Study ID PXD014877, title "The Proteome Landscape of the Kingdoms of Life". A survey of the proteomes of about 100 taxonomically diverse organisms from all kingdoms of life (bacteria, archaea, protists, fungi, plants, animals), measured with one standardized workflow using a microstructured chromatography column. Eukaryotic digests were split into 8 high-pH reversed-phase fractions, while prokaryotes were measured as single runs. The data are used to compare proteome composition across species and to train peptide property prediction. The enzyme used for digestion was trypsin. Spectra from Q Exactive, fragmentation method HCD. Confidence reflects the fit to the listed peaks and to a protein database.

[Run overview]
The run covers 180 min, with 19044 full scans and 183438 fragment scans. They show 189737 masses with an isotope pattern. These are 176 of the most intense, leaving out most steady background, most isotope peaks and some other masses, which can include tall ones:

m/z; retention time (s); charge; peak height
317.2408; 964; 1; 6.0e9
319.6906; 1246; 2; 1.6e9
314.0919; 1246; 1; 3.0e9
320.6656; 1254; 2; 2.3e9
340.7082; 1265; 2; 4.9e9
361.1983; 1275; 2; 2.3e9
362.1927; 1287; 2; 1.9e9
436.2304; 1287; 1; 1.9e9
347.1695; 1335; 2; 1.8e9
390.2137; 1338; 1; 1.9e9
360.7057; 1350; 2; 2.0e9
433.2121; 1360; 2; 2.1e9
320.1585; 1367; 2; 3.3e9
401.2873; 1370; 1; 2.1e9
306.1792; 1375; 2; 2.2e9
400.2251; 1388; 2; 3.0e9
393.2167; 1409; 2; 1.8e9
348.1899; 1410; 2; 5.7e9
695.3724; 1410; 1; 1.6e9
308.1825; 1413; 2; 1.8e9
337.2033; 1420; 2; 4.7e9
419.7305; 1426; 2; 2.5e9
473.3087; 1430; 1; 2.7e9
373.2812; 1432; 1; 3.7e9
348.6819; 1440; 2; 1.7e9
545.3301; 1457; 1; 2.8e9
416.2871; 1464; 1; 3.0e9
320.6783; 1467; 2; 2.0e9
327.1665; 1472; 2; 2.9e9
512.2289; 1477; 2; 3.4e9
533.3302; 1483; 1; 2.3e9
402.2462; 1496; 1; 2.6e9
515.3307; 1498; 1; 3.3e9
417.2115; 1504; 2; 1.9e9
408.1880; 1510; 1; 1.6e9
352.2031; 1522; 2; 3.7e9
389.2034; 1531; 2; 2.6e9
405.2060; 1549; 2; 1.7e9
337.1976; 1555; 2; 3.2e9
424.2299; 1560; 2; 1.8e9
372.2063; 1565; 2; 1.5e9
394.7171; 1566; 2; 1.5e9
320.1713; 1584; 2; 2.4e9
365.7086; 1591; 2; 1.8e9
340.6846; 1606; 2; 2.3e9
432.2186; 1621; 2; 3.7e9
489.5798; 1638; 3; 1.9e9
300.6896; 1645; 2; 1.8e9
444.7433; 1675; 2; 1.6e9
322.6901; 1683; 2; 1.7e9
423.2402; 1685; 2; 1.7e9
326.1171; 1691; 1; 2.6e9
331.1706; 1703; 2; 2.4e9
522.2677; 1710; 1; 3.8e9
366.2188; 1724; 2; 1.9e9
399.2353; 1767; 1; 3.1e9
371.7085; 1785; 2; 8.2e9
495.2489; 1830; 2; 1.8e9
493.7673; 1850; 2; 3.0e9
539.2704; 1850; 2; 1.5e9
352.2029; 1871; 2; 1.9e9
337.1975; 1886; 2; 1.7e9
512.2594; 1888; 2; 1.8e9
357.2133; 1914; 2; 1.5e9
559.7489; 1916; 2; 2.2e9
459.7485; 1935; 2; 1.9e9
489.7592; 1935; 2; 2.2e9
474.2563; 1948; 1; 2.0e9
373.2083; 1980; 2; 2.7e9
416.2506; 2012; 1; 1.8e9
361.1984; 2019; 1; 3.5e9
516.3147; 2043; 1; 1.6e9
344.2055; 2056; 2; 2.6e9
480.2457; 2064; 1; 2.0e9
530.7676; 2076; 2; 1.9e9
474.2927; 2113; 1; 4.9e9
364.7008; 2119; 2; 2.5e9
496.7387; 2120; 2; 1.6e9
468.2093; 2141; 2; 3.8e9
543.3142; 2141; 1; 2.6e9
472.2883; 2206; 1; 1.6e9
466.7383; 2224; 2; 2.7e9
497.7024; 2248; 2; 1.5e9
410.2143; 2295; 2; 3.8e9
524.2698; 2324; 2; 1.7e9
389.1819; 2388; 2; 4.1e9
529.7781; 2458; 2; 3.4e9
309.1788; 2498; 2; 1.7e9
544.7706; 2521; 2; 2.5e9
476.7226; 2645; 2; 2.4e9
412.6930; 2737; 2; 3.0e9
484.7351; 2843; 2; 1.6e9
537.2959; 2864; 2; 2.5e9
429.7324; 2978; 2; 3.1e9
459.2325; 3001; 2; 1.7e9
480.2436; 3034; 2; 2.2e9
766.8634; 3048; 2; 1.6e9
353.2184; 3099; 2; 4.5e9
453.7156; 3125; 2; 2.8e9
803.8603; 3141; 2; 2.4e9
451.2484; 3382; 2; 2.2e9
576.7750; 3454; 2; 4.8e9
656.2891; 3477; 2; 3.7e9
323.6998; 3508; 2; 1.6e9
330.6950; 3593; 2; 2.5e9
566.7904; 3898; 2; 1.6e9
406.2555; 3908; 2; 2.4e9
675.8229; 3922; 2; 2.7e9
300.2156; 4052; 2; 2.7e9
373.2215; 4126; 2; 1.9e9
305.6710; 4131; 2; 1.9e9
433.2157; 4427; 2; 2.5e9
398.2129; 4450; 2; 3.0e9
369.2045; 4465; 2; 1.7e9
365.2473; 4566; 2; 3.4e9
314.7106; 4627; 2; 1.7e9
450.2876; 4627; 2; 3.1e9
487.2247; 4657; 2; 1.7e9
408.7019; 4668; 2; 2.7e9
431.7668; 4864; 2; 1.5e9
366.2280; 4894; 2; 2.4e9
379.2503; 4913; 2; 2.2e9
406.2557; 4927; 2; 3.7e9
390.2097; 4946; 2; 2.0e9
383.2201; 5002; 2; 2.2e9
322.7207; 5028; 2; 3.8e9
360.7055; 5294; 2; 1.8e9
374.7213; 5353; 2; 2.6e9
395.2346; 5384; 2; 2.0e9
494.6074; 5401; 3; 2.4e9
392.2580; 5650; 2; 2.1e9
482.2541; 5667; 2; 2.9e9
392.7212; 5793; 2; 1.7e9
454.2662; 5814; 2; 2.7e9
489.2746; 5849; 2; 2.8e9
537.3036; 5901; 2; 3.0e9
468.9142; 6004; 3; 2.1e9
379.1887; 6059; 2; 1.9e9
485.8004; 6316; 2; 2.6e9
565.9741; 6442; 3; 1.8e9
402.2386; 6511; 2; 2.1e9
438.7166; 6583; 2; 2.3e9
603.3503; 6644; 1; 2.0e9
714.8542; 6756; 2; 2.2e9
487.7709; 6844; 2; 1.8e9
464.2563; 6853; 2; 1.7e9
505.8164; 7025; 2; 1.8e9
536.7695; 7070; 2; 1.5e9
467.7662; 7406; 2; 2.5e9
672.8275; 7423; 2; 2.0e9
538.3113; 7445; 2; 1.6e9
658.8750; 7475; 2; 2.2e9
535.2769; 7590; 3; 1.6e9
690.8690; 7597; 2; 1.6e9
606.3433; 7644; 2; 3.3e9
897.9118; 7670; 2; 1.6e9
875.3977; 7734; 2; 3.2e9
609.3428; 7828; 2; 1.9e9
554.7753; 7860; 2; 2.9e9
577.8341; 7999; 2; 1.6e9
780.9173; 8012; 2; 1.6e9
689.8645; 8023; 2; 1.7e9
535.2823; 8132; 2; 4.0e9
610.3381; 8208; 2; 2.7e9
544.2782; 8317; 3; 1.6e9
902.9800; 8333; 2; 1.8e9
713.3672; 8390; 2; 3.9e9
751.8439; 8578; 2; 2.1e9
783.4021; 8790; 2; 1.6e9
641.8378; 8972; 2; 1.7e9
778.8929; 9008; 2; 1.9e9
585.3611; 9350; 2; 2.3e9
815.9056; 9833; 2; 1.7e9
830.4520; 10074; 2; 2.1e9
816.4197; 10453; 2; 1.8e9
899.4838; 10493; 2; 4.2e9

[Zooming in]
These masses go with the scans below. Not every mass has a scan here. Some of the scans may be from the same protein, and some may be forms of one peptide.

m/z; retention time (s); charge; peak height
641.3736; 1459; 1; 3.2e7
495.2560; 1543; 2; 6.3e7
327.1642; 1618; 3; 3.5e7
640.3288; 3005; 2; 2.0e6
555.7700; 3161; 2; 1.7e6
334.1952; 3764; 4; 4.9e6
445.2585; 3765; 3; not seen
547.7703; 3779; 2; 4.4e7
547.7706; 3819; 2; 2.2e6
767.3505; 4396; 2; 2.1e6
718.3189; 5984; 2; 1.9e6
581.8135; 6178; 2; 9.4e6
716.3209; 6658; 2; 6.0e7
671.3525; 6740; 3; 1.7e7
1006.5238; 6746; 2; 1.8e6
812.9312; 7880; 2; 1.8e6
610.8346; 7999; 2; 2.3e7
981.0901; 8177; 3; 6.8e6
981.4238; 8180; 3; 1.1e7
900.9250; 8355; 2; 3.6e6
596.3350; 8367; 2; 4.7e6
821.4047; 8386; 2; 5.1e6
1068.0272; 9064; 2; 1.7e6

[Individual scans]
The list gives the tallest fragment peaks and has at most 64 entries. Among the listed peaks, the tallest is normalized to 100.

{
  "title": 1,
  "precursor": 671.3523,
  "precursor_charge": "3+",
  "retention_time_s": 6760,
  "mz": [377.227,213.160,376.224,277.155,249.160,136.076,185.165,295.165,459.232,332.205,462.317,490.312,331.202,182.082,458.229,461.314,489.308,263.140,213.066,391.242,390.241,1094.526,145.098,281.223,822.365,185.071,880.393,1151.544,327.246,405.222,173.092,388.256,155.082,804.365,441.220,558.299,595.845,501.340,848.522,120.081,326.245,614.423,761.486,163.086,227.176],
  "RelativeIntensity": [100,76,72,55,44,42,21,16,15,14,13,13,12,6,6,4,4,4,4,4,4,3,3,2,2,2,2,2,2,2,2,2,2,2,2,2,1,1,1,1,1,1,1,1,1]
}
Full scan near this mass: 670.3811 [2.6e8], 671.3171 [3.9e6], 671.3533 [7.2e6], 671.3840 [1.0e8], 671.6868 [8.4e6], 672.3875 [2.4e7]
Top hit: ATAAEHGPSPGSTSFLIIQK
Assignment confidence: probable
Runners-up: none
Ions assigned: y3 = 388.256, y4 = 501.340, y5 = 614.423, y6 = 761.486, y7 = 848.522, y11^2+ = 595.845, b2 = 173.092, b9 = 822.365, b2-18 = 155.082, b9-18 = 804.365, a2 = 145.098, imm F = 120.081

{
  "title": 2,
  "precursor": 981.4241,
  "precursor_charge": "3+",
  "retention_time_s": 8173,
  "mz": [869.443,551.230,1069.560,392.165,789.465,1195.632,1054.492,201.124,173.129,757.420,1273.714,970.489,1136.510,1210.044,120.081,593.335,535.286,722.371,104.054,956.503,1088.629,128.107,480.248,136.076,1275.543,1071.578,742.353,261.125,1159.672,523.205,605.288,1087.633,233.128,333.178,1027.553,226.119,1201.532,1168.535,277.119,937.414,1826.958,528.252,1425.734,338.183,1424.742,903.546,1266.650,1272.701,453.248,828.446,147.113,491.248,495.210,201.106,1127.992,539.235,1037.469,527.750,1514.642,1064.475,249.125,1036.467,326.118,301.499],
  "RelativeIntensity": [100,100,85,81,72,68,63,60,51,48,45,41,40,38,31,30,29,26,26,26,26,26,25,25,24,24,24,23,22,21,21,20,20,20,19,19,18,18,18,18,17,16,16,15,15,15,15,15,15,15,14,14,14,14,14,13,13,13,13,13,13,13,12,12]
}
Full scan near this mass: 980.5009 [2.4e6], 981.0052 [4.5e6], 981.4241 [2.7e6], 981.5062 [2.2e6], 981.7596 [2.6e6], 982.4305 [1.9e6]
Top hit: MPYMFGSGSLLEDGC(+57.02)QNPSQHNEQSK as its M+1 isotope
Assignment confidence: probable
Runners-up: none
Ions assigned: y1 = 147.113, y4 = 491.248, y5 = 605.288, y6 = 742.353, y9 = 1054.492, y9^2+ = 527.750, y10 = 1168.535, y19^2+ = 1064.475, y21^2+ = 1136.510, y22^2+ = 1210.044, y23^2+ = 1275.543, y25^3+ = 937.414, b3 = 392.165, b4 = 523.205, y9-17 = 1037.469, y21-17^2+ = 1127.992, y22-17^2+ = 1201.532, a2 = 201.106, a4 = 495.210, int(PYMF) = 539.235, imm M = 104.054, imm F = 120.081, imm Y = 136.076, y9^2+ isotope = 528.252

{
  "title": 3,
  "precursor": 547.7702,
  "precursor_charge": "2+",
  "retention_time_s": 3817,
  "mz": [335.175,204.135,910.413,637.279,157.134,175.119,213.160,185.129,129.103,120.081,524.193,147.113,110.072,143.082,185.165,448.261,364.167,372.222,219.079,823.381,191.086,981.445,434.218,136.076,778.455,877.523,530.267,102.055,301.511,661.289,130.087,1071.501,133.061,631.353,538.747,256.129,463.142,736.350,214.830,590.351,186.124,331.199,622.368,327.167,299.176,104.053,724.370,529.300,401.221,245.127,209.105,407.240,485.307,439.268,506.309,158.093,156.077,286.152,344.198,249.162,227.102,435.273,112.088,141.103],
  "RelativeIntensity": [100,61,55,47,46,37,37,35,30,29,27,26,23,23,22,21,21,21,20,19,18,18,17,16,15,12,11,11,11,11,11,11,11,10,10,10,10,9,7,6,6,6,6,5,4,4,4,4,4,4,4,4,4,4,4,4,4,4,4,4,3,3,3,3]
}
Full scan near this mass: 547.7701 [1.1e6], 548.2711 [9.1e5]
Top hit: LASSVLC(+57.02)C(+57.02)GK
Assignment confidence: confident
Runners-up: none
Ions assigned: y1 = 147.113, y2 = 204.135, y3 = 364.167, y4 = 524.193, y5 = 637.279, y6 = 736.350, y7 = 823.381, y8 = 910.413, y9 = 981.445, b2 = 185.129, y1-18 = 129.103, y1-17 = 130.087, y2-18 = 186.124, a2 = 157.134

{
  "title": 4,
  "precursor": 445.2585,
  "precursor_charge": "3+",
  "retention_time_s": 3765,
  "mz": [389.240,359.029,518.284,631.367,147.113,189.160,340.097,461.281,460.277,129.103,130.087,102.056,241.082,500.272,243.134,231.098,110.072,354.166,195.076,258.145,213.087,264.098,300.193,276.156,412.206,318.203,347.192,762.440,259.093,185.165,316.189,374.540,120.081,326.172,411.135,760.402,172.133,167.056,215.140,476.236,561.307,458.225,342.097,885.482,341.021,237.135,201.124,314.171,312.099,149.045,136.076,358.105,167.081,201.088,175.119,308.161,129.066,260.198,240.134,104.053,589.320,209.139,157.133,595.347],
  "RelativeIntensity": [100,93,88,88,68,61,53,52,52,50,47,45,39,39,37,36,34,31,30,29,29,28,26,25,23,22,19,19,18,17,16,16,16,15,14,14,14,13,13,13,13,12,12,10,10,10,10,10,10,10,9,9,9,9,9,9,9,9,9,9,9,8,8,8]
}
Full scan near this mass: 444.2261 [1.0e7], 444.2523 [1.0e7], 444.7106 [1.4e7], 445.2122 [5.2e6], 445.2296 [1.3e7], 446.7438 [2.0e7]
Top hit: VLHVELNRPEK
Assignment confidence: probable
Runners-up: none
Ions assigned: y1 = 147.113, y2 = 276.156, y7 = 885.482, y9^2+ = 561.307, y9^3+ = 374.540, y1-18 = 129.103, y1-17 = 130.087, y2-18 = 258.145, a2 = 185.165, imm E = 102.056, imm H = 110.072

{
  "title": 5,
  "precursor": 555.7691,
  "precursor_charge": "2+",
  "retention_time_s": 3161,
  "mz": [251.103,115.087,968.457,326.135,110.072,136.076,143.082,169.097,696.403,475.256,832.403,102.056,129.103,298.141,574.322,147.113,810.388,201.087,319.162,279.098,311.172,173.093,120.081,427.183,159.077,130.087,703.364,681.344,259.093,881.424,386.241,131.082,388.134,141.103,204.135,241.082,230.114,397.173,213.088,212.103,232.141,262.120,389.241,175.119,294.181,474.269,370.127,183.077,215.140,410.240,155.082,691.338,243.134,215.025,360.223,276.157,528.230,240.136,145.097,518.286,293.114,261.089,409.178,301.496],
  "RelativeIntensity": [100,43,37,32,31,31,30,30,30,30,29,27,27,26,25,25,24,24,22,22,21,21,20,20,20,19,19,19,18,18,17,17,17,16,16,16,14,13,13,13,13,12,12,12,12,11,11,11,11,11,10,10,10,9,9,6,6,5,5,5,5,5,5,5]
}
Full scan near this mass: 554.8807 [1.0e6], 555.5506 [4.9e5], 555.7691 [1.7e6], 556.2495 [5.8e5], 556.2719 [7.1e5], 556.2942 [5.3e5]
Top hit: AASAEYELEK
Assignment confidence: confident
Runners-up: none
Ions assigned: y1 = 147.113, y2 = 276.157, y3 = 389.241, y4 = 518.286, y5 = 681.344, y6 = 810.388, y7 = 881.424, y8 = 968.457, b2 = 143.082, b3 = 230.114, y1-18 = 129.103, y1-17 = 130.087, b3-18 = 212.103, a2 = 115.087, imm E = 102.056, imm Y = 136.076

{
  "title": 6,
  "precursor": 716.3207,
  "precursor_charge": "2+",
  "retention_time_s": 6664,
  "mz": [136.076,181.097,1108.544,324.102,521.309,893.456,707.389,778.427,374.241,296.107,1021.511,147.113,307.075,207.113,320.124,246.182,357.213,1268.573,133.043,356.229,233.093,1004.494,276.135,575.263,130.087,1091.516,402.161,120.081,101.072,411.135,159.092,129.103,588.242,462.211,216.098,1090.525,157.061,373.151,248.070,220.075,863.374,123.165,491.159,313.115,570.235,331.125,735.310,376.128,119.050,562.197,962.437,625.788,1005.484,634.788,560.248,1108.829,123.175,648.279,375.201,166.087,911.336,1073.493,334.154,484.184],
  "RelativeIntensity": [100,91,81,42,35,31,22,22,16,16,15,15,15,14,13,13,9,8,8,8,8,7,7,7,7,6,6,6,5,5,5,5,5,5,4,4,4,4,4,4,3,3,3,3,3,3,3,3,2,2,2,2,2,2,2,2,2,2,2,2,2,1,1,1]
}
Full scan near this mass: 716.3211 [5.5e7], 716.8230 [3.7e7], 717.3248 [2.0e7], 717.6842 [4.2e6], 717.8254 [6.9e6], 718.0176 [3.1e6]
Top hit: YC(+57.02)SQDAWFQVK
Assignment confidence: confident
Runners-up: none
Ions assigned: y1 = 147.113, y2 = 246.182, y3 = 374.241, y4 = 521.309, y5 = 707.389, y6 = 778.427, y7 = 893.456, y8 = 1021.511, y9 = 1108.544, y10 = 1268.573, y10^2+ = 634.788, b2 = 324.102, b3 = 411.135, b7 = 911.336, y1-18 = 129.103, y1-17 = 130.087, y3-18 = 356.229, y3-17 = 357.213, y8-17 = 1004.494, y9-18 = 1090.525, y9-17 = 1091.516, y10-18^2+ = 625.788, a2 = 296.107, int(SQ) = 216.098, int(C(+57.02)S-28) = 220.075, int(C(+57.02)S) = 248.070, int(FQ) = 276.135, int(SQD-18) = 313.115, int(SQD) = 331.125, int(WF) = 334.154, int(DAW) = 373.151, int(FQV) = 375.201, int(C(+57.02)SQ) = 376.128, int(SQDA) = 402.161, int(WFQ) = 462.211, int(C(+57.02)SQD) = 491.159, imm Q = 101.072, imm F = 120.081, imm C(cam) = 133.043, imm Y = 136.076, imm W = 159.092

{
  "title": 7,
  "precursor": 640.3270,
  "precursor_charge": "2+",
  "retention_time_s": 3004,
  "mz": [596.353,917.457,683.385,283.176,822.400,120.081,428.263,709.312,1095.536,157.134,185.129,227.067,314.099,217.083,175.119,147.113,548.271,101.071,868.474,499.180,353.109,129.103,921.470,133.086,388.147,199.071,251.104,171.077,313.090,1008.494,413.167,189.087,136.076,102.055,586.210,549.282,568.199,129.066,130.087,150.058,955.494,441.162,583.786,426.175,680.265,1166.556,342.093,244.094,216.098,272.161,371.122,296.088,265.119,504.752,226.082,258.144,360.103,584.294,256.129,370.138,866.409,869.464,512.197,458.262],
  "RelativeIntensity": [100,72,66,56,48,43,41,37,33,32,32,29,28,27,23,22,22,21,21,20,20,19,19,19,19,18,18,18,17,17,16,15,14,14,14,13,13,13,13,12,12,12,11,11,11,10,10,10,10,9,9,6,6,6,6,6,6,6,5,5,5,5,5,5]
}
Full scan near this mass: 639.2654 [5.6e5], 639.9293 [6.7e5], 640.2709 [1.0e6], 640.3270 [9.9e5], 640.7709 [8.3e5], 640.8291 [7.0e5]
Relative to scan 3, this peptide measures about 185.11 Da heavier. Recurring here: scan 3's b2 and y1. Moved by the same mass: that scan's y3 to 549.282 (y4 here), y4 to 709.312 (y5 here), y5 to 822.400 (y6 here), y6 to 921.470 (y7 here), y7 to 1008.494 (y8 here).
Top hit: LASSVLC(+57.02)C(+57.02)GK(+57.02)K
Assignment confidence: likely
Runners-up: none
Ions assigned: y1 = 147.113, y4 = 549.282, y5 = 709.312, y6 = 822.400, y7 = 921.470, y8 = 1008.494, y8^2+ = 504.752, y9 = 1095.536, y9^2+ = 548.271, y10 = 1166.556, y10^2+ = 583.786, b2 = 185.129, b3 = 272.161, b5 = 458.262, y1-18 = 129.103, y1-17 = 130.087, a2 = 157.134

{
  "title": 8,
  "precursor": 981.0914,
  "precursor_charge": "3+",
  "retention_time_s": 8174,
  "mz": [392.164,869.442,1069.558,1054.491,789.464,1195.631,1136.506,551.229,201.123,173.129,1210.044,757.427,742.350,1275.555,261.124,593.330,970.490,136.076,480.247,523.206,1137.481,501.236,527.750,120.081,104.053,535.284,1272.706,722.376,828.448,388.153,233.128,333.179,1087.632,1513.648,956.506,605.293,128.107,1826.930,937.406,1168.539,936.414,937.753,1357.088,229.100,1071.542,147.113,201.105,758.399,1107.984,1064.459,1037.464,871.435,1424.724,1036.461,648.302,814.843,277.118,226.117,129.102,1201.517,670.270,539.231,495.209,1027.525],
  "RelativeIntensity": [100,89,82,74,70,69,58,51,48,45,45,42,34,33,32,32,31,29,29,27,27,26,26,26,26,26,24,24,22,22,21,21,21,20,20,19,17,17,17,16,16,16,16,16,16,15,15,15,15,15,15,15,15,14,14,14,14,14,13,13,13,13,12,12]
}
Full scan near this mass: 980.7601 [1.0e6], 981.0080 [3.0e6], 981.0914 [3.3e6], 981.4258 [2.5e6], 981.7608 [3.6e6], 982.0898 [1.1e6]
Top hit: MPYMFGSGSLLEDGC(+57.02)QNPSQHNEQSK
Assignment confidence: confident
Runners-up: none
Ions assigned: y1 = 147.113, y5 = 605.293, y6 = 742.350, y9 = 1054.491, y9^2+ = 527.750, y10 = 1168.539, y13 = 1513.648, y14^2+ = 814.843, y19^2+ = 1064.459, y20^2+ = 1107.984, y21^2+ = 1136.506, y22^2+ = 1210.044, y23^2+ = 1275.555, y24^2+ = 1357.088, y25^3+ = 937.406, b2 = 229.100, b3 = 392.164, b4 = 523.206, b5 = 670.270, y1-18 = 129.102, y9-17 = 1037.464, y22-17^2+ = 1201.517, a2 = 201.105, a4 = 495.209, int(PYMF) = 539.231, imm M = 104.053, imm F = 120.081, imm Y = 136.076

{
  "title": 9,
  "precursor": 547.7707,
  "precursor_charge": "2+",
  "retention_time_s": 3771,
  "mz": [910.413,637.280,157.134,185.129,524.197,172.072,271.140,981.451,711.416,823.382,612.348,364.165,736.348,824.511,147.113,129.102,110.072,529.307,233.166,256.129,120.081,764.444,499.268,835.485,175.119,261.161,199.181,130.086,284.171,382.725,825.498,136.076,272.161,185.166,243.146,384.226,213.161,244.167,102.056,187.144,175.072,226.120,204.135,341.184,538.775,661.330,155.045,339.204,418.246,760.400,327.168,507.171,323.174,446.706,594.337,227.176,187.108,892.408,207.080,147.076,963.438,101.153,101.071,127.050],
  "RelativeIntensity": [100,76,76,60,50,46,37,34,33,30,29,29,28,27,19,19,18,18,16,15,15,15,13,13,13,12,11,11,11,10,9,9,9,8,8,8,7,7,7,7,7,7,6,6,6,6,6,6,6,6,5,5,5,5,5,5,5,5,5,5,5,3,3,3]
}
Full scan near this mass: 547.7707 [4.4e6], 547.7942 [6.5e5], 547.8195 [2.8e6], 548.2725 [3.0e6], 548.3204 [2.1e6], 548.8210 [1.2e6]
The same precursor as scan 3. Recurring here: that scan's y2, y3, y4, y5, y6, y7, y8 and y9.
Top hit: LASSVLC(+57.02)C(+57.02)GK
Assignment confidence: confident
Runners-up: none
Ions assigned: y1 = 147.113, y2 = 204.135, y3 = 364.165, y4 = 524.197, y5 = 637.280, y6 = 736.348, y7 = 823.382, y8 = 910.413, y9 = 981.451, b2 = 185.129, b3 = 272.161, y1-18 = 129.102, y1-17 = 130.086, y2-17 = 187.108, y4-17 = 507.171, y8-18 = 892.408, y8-18^2+ = 446.706, y9-18 = 963.438, b4-18 = 341.184, a2 = 157.134, a3 = 244.167, int(SS-28) = 147.076, int(SS) = 175.072, int(VL-28) = 185.166, int(VL) = 213.161
Likely interfering peptide: GNVLVLSQHK, charge 2, m/z 547.82; its peaks: b2 = 172.072, b3 = 271.140, y2 = 284.171, b4 = 384.226, y5 = 612.348, y6 = 711.416

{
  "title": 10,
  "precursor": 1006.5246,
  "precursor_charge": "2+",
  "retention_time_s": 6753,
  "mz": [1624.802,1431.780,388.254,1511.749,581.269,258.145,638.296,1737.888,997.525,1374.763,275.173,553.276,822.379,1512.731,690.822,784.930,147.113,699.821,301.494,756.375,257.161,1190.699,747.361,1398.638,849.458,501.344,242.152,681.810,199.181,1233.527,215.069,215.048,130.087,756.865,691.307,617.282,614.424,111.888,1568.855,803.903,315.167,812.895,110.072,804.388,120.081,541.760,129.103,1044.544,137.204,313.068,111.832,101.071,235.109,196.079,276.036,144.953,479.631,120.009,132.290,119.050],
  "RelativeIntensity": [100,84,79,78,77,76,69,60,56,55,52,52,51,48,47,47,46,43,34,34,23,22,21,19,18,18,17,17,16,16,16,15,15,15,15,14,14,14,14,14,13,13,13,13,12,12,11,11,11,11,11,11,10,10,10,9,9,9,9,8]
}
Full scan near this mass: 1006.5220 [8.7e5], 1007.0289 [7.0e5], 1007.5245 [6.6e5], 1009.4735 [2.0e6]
Same neutral mass as scan 1, in a different charge state and at about the same time. Recurring here: that scan's b9, y3, y4 and y5.
Top hit: ATAAEHGPSPGSTSFLIIQK
Assignment confidence: confident
Runners-up: none
Ions assigned: y1 = 147.113, y2 = 275.173, y3 = 388.254, y4 = 501.344, y5 = 614.424, y11 = 1190.699, y13 = 1374.763, y14 = 1431.780, y15 = 1568.855, y15^2+ = 784.930, y16^2+ = 849.458, b4 = 315.167, b6 = 581.269, b7 = 638.296, b9 = 822.379, b15 = 1398.638, b15^2+ = 699.821, b17 = 1624.802, b17^2+ = 812.895, b18 = 1737.888, y1-18 = 129.103, y1-17 = 130.087, y2-18 = 257.161, y2-17 = 258.145, b14-18^2+ = 617.282, b15-18^2+ = 690.822, b16-18^2+ = 747.361, b17-18^2+ = 803.903, a6 = 553.276, precursor-18^2+ = 997.525, int(SF) = 235.109, int(IQ) = 242.152, imm Q = 101.071, imm H = 110.072, imm F = 120.081

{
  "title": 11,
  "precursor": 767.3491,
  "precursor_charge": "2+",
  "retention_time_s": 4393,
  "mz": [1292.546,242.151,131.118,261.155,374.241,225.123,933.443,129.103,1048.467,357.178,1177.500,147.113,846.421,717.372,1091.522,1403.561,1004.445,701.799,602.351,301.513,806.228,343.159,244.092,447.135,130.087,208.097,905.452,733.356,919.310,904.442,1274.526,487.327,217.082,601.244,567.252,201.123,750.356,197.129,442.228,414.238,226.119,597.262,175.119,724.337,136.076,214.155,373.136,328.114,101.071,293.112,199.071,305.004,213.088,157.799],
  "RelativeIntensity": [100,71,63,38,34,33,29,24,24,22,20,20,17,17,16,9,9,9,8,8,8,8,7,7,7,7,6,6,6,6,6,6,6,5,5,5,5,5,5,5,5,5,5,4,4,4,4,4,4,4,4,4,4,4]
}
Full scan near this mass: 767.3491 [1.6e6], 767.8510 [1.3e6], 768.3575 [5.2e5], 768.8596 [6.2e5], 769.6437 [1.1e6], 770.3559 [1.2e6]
Top hit: LQDEDSEDDILNK
Assignment confidence: confident
Runners-up: none
Ions assigned: y1 = 147.113, y2 = 261.155, y3 = 374.241, y4 = 487.327, y5 = 602.351, y6 = 717.372, y7 = 846.421, y8 = 933.443, y9 = 1048.467, y10 = 1177.500, y11 = 1292.546, b2 = 242.151, b3 = 357.178, b5 = 601.244, y1-18 = 129.103, y1-17 = 130.087, y11-18 = 1274.526, y12-17 = 1403.561, y12-18^2+ = 701.799, b2-17 = 225.123, a2 = 214.155, int(SE-18) = 199.071, int(SE) = 217.082, int(QD) = 244.092, int(QDE) = 373.136, int(DEDS) = 447.135, imm Q = 101.071

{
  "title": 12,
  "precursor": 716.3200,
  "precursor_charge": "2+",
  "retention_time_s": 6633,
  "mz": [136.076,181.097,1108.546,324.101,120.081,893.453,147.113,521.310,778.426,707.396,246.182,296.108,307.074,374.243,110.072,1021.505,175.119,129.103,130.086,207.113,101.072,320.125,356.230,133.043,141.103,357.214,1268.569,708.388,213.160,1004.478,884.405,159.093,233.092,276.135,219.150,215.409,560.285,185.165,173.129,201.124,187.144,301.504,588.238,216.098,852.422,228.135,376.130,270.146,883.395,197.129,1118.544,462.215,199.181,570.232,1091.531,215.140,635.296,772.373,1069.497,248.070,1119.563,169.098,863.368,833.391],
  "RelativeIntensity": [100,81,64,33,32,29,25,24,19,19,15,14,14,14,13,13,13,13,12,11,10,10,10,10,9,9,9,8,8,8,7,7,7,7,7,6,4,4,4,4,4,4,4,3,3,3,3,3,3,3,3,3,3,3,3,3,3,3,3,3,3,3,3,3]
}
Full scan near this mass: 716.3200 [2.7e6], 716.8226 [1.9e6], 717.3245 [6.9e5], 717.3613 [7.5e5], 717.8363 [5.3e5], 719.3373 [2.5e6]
The same precursor as scan 6. The peaks in common include that scan's y3, y4, y5, y6, y7, y8, y9 and y10.
Top hit: YC(+57.02)SQDAWFQVK
Assignment confidence: confident
Runners-up: none
Ions assigned: y1 = 147.113, y2 = 246.182, y3 = 374.243, y4 = 521.310, y5 = 707.396, y6 = 778.426, y7 = 893.453, y8 = 1021.505, y9 = 1108.546, y10 = 1268.569, b2 = 324.101, y1-18 = 129.103, y1-17 = 130.086, y3-18 = 356.230, y3-17 = 357.214, y8-17 = 1004.478, a2 = 296.108, int(SQ) = 216.098, int(QV) = 228.135, int(C(+57.02)S) = 248.070, int(FQ) = 276.135, int(C(+57.02)SQ) = 376.130, int(WFQ) = 462.215, imm Q = 101.072, imm F = 120.081, imm C(cam) = 133.043, imm Y = 136.076, imm W = 159.093

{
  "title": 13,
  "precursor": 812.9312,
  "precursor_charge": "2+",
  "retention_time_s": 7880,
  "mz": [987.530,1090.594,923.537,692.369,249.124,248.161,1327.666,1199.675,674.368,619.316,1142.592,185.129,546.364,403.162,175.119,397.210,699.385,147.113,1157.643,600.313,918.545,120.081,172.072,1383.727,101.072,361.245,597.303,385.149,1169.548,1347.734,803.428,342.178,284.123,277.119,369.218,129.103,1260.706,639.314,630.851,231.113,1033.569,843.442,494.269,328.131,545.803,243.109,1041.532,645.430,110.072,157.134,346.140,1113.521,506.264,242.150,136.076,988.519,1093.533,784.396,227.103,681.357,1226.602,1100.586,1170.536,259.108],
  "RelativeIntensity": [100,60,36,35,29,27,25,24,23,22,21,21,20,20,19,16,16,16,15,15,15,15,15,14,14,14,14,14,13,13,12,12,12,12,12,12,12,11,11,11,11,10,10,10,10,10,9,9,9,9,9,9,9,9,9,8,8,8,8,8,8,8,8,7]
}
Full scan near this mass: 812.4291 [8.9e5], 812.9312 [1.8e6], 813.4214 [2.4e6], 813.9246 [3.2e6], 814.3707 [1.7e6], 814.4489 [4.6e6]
Top hit: IAIGQTDNIVYVYR
Assignment confidence: probable
Runners-up: none
Ions assigned: y1 = 175.119, y4 = 600.313, y5 = 699.385, y8 = 1041.532, y9 = 1142.592, y11 = 1327.666, b2 = 185.129, b7-18 = 681.357, a2 = 157.134, imm Q = 101.072, imm Y = 136.076

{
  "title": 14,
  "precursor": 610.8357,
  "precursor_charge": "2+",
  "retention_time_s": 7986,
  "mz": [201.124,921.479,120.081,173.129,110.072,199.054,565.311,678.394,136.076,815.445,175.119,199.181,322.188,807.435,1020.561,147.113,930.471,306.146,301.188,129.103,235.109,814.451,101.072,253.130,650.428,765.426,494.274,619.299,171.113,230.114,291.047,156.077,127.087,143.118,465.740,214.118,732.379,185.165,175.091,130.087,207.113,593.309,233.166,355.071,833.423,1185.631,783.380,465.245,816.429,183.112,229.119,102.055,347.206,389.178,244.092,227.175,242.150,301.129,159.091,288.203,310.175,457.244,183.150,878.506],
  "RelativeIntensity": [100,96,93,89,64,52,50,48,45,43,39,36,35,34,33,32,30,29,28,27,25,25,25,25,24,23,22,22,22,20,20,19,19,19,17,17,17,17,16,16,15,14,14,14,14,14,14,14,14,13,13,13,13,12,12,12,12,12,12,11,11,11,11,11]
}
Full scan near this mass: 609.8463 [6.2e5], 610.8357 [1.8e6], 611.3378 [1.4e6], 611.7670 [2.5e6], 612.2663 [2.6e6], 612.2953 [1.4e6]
Top hit: SLVNELAFTAR
Assignment confidence: confident
Runners-up: none
Ions assigned: y1 = 175.119, y3 = 347.206, y4 = 494.274, y5 = 565.311, y6 = 678.394, y7 = 807.435, y8 = 921.479, y9 = 1020.561, b2 = 201.124, b2-18 = 183.112, a2 = 173.129, imm E = 102.055, imm F = 120.081

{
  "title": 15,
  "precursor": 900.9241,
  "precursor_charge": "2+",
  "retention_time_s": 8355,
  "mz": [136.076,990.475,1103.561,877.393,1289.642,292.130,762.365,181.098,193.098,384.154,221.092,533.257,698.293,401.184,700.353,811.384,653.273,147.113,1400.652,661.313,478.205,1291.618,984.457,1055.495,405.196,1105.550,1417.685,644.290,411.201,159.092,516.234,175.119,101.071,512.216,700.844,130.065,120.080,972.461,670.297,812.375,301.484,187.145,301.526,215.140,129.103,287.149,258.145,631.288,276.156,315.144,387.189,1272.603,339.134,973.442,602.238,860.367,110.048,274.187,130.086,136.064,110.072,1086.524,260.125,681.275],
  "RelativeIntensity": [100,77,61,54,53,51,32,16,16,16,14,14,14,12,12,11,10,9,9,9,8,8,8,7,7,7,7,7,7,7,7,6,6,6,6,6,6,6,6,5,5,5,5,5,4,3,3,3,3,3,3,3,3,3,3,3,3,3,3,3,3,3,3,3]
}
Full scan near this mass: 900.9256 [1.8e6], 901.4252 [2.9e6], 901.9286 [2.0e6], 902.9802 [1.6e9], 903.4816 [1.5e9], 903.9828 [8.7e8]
Top hit: GYYQWLLDTQQEEK
Assignment confidence: confident
Runners-up: none
Ions assigned: y1 = 147.113, y2 = 276.156, y3 = 405.196, y4 = 533.257, y5 = 661.313, y6 = 762.365, y7 = 877.393, y8 = 990.475, y9 = 1103.561, y10 = 1289.642, y11 = 1417.685, b2 = 221.092, b3 = 384.154, b4 = 512.216, b5 = 698.293, b6 = 811.384, y1-18 = 129.103, y1-17 = 130.086, y2-18 = 258.145, y3-18 = 387.189, y4-17 = 516.234, y5-17 = 644.290, y7-17 = 860.367, y8-18 = 972.461, y8-17 = 973.442, y9-17 = 1086.524, y10-17 = 1272.603, y11-17 = 1400.652, y11-18^2+ = 700.353, y11-17^2+ = 700.844, b5-17 = 681.275, a2 = 193.098, a5 = 670.297, int(QW-28) = 287.149, int(YQ) = 292.130, int(QW) = 315.144, imm Q = 101.071, imm Y = 136.076, imm W = 159.092

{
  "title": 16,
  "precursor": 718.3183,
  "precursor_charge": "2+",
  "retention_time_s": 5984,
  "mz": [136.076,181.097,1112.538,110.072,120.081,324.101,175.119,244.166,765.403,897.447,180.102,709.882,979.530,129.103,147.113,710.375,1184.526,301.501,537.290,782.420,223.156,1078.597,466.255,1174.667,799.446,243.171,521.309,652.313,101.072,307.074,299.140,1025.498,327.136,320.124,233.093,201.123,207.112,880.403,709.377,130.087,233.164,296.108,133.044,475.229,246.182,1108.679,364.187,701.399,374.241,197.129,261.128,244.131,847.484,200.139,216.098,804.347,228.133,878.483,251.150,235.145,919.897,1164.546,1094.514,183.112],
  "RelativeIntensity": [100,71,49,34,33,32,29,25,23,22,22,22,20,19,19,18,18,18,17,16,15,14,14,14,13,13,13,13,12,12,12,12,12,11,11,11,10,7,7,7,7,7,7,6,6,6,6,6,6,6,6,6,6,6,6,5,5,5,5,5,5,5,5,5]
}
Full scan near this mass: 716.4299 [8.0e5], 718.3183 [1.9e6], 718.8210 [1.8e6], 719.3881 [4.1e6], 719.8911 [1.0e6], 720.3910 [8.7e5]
Against scan 6, this peptide measures about 4.00 Da heavier. Recurring here: scan 6's b2, y1, y2, y3 and y4. Shifted by that mass: scan 6's y6 to 782.420, y7 to 897.447, y8 to 1025.498, y9 to 1112.538.
Top hit: YC(+57.02)SQDAW(+3.99)FQVK
Assignment confidence: probable
Runners-up: none
Ions assigned: y1 = 147.113, y2 = 246.182, y3 = 374.241, y4 = 521.309, y6 = 782.420, y7 = 897.447, y8 = 1025.498, y9 = 1112.538, b2 = 324.101, y1-18 = 129.103, y1-17 = 130.087, a2 = 296.108, imm Q = 101.072, imm F = 120.081, imm C(cam) = 133.044, imm Y = 136.076

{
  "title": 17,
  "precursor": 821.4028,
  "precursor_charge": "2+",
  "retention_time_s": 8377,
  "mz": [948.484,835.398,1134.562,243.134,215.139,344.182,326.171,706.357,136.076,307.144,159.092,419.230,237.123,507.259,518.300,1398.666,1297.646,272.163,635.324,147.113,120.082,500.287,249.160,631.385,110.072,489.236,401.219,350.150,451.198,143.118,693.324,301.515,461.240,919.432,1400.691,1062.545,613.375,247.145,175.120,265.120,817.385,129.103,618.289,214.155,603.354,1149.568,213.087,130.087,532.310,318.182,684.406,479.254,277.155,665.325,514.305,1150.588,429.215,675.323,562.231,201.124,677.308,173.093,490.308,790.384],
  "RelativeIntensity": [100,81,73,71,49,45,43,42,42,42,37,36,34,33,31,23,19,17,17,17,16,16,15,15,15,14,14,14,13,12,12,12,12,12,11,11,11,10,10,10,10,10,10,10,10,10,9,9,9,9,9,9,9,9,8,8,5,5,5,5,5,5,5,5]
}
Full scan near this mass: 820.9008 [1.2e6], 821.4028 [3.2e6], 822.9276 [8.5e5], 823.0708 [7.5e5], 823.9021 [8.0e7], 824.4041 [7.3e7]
Top hit: LETYWLEAQSLC(+57.02)K as its M+1 isotope
Assignment confidence: confident
Runners-up: none
Ions assigned: y1 = 147.113, y2 = 307.144, y4 = 507.259, y5 = 635.324, y6 = 706.357, y7 = 835.398, y8 = 948.484, y11 = 1398.666, b2 = 243.134, b3 = 344.182, b5 = 693.324, y1-18 = 129.103, y1-17 = 130.087, y5-17 = 618.289, y7-18 = 817.385, b3-18 = 326.171, b4-18 = 489.236, b5-18 = 675.323, a2 = 215.139, int(SL) = 201.124, int(TY-28) = 237.123, int(TY) = 265.120, int(YW) = 350.150, int(WLE) = 429.215, int(TYW) = 451.198, imm Y = 136.076, imm W = 159.092

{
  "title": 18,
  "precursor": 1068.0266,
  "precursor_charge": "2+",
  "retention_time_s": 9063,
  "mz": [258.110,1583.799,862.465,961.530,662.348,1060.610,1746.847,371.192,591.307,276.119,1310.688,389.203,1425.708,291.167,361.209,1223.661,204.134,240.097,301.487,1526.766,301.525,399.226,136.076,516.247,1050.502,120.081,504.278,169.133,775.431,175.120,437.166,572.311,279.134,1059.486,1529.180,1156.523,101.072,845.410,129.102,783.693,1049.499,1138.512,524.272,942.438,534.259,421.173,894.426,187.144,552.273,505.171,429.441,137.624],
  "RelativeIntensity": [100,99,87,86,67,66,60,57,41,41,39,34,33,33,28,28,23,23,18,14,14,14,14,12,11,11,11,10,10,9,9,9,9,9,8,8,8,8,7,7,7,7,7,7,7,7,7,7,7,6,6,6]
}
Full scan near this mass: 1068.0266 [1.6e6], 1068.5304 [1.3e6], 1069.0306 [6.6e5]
Top hit: SSTIYGTDSYVVSLASNVSGK
Assignment confidence: confident
Runners-up: none
Ions assigned: y2 = 204.134, y3 = 291.167, y5 = 504.278, y6 = 591.307, y7 = 662.348, y8 = 775.431, y9 = 862.465, y10 = 961.530, y11 = 1060.610, y12 = 1223.661, y13 = 1310.688, y14 = 1425.708, y15 = 1526.766, y16 = 1583.799, y17 = 1746.847, b3 = 276.119, b4 = 389.203, b5 = 552.273, y1-18 = 129.102, b3-18 = 258.110, b4-18 = 371.192, b5-18 = 534.259, b11-18 = 1156.523, a4 = 361.209, a5 = 524.272, int(YGTD) = 437.166, imm Y = 136.076

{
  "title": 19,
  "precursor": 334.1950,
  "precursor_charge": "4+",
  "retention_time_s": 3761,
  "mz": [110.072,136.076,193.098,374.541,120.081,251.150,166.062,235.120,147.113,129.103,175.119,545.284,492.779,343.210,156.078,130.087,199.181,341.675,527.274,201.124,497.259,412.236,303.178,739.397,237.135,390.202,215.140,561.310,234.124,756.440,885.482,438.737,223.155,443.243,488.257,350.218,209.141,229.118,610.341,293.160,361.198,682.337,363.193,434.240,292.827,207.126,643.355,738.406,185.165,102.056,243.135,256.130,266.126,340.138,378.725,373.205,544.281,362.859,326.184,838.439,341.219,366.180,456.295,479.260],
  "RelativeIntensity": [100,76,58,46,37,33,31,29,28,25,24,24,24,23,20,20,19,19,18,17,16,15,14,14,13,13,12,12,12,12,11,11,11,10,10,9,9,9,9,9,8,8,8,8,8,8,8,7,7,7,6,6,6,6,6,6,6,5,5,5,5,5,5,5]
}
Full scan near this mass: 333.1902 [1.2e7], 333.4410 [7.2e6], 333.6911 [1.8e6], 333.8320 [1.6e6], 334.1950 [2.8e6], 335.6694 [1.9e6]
The same neutral mass as scan 4, in a different charge state and at about the same time. Recurring here: that scan's y1, y7, y9^2+ and y9^3+.
Top hit: VLHVELNRPEK
Assignment confidence: confident
Runners-up: none
Ions assigned: y1 = 147.113, y3 = 373.205, y5 = 643.355, y6 = 756.440, y6^2+ = 378.725, y7 = 885.482, y7^2+ = 443.243, y8^2+ = 492.779, y9^2+ = 561.310, y9^3+ = 374.541, y10^3+ = 412.236, b3 = 350.218, y1-18 = 129.103, y1-17 = 130.087, y7-18^2+ = 434.240, a2 = 185.165, int(HVE) = 366.180, int(LHVE) = 479.260, imm E = 102.056, imm H = 110.072

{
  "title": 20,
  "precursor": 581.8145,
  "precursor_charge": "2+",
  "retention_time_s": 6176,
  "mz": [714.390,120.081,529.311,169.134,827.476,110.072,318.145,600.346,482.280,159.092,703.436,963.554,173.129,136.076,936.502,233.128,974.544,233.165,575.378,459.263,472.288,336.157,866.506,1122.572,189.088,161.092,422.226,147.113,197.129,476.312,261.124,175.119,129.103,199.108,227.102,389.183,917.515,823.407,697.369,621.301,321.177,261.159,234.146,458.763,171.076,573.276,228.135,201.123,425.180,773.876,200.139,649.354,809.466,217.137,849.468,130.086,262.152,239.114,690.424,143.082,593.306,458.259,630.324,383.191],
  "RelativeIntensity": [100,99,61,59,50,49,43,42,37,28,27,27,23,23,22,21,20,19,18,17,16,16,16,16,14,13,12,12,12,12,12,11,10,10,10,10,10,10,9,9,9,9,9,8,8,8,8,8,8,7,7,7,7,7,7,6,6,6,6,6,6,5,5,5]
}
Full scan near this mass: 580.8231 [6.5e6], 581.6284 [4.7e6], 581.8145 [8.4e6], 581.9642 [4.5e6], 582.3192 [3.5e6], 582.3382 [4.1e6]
Top hit: TSFLNAGPISR
Assignment confidence: confident
Runners-up: none
Ions assigned: y1 = 175.119, y2 = 262.152, y4 = 472.288, y5 = 529.311, y6 = 600.346, y7 = 714.390, y8 = 827.476, y9 = 974.544, b2 = 189.088, b3 = 336.157, y7-17 = 697.369, y8-18 = 809.466, b2-18 = 171.076, b3-18 = 318.145, a2 = 161.092, int(IS-28) = 173.129, int(LN-28) = 200.139, int(IS) = 201.123, int(LN) = 228.135, int(FL-28) = 233.165, int(FL) = 261.159, imm F = 120.081

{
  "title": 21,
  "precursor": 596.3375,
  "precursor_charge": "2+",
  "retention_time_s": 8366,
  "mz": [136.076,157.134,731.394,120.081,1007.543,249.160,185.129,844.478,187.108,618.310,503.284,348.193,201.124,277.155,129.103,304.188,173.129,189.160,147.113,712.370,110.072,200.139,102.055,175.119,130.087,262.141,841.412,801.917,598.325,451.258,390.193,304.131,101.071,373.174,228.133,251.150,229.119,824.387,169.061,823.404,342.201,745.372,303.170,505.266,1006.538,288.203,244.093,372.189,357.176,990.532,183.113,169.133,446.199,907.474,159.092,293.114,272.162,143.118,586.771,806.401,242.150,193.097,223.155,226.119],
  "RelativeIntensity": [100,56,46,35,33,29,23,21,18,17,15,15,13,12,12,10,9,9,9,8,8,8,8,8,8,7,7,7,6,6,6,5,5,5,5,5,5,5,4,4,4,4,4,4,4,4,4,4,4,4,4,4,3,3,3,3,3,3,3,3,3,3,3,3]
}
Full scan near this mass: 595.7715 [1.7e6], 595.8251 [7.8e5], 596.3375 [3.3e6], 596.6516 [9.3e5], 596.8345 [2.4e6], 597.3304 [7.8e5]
Top hit: AIYILDLQDK
Assignment confidence: confident
Runners-up: none
Ions assigned: y1 = 147.113, y2 = 262.141, y4 = 503.284, y5 = 618.310, y6 = 731.394, y7 = 844.478, y8 = 1007.543, b2 = 185.129, b3 = 348.193, y1-18 = 129.103, y1-17 = 130.087, y3-18 = 372.189, y3-17 = 373.174, a2 = 157.134, int(LD-28) = 201.124, int(LD) = 229.119, int(LQ) = 242.150, int(QD) = 244.093, int(IY-28) = 249.160, int(IY) = 277.155, int(ILD) = 342.201, int(DLQ) = 357.176, int(YILD) = 505.266, imm Q = 101.071, imm Y = 136.076

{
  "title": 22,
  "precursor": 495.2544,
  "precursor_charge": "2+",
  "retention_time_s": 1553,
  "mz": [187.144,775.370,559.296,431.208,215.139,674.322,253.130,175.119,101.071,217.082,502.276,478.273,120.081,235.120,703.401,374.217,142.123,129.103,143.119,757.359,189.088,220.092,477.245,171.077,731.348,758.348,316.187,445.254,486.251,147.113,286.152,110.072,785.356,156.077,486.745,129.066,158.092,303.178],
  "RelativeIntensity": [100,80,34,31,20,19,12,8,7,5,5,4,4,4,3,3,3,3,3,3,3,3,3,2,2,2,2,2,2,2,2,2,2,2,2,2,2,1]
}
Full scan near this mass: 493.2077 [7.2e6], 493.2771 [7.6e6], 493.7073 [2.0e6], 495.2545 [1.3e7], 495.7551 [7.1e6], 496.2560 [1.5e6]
Top hit: TITDGGAAQR
Assignment confidence: confident
Runners-up: none
Ions assigned: y1 = 175.119, y2 = 303.178, y3 = 374.217, y4 = 445.254, y5 = 502.276, y6 = 559.296, y7 = 674.322, y8 = 775.370, b2 = 215.139, b3 = 316.187, y1-17 = 158.092, y2-17 = 286.152, y8-18 = 757.359, y8-17 = 758.348, a2 = 187.144, precursor-18^2+ = 486.251, precursor-17^2+ = 486.745, int(GA) = 129.066, int(TD-28) = 189.088, int(TD) = 217.082, imm Q = 101.071

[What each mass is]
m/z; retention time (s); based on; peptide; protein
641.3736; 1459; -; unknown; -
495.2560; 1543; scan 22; TITDGGAAQR; PPP1R19L
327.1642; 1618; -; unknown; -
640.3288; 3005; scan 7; LASSVLC(+57.02)C(+57.02)GK(+57.02)K (uncertain); Large ribosomal subunit protein eL19 (Q6EE39), if the peptide is right
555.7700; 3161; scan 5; AASAEYELEK; PPP1R19L (or a close relative)
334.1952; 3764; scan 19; VLHVELNRPEK; ECH1
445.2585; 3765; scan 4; VLHVELNRPEK; ECH1
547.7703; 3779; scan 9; LASSVLC(+57.02)C(+57.02)GK; Large ribosomal subunit protein eL19 (Q6EE39)
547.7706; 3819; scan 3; LASSVLC(+57.02)C(+57.02)GK; Large ribosomal subunit protein eL19 (Q6EE39)
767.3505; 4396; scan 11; LQDEDSEDDILNK; PPP1R19L
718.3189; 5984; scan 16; YC(+57.02)SQDAW(+3.99)FQVK; ECH1
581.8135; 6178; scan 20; TSFLNAGPISR; PPP1R19L
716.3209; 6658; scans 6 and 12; YC(+57.02)SQDAWFQVK; ECH1
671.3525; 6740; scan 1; ATAAEHGPSPGSTSFLIIQK; PPP1R19L
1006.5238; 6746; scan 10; ATAAEHGPSPGSTSFLIIQK; PPP1R19L
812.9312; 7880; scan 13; IAIGQTDNIVYVYR; IFT172
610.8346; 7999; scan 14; SLVNELAFTAR; ECH1
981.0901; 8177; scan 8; MPYMFGSGSLLEDGC(+57.02)QNPSQHNEQSK; PPP1R19L
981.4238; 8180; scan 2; MPYMFGSGSLLEDGC(+57.02)QNPSQHNEQSK as its M+1 isotope; PPP1R19L
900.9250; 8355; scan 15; GYYQWLLDTQQEEK; IFT172
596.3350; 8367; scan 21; AIYILDLQDK; IFT172
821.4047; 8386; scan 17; LETYWLEAQSLC(+57.02)K as its M+1 isotope; PPP1R19L
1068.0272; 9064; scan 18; SSTIYGTDSYVVSLASNVSGK; IFT172

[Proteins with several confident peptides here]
- Scans 1, 2, 5, 8, 10, 11, 17, 20 and 22: 7 peptides of Neurabin-1 (PPP1R19L, A0A8V0ZMJ8). These scans cover residues 109-128, 253-263, 551-560, 603-612, 788-800, 879-904 and 978-990 of its 1364 residues. 1 of the peptides could also come from a close relative.
- Scans 4, 6, 12, 14, 16 and 19: 3 peptides of Delta(3,5)-Delta(2,4)-dienoyl-CoA isomerase, mitochondrial (ECH1, A0A8V0Y2T0). These scans cover residues 196-206, 315-325 and 349-359 of its 457 residues.
- Scans 13, 15, 18 and 21: 4 peptides of Intraflagellar transport protein 172 homolog (IFT172, A0A8V0Y1F1). These scans cover residues 81-94, 145-165, 742-755 and 899-908 of its 1799 residues.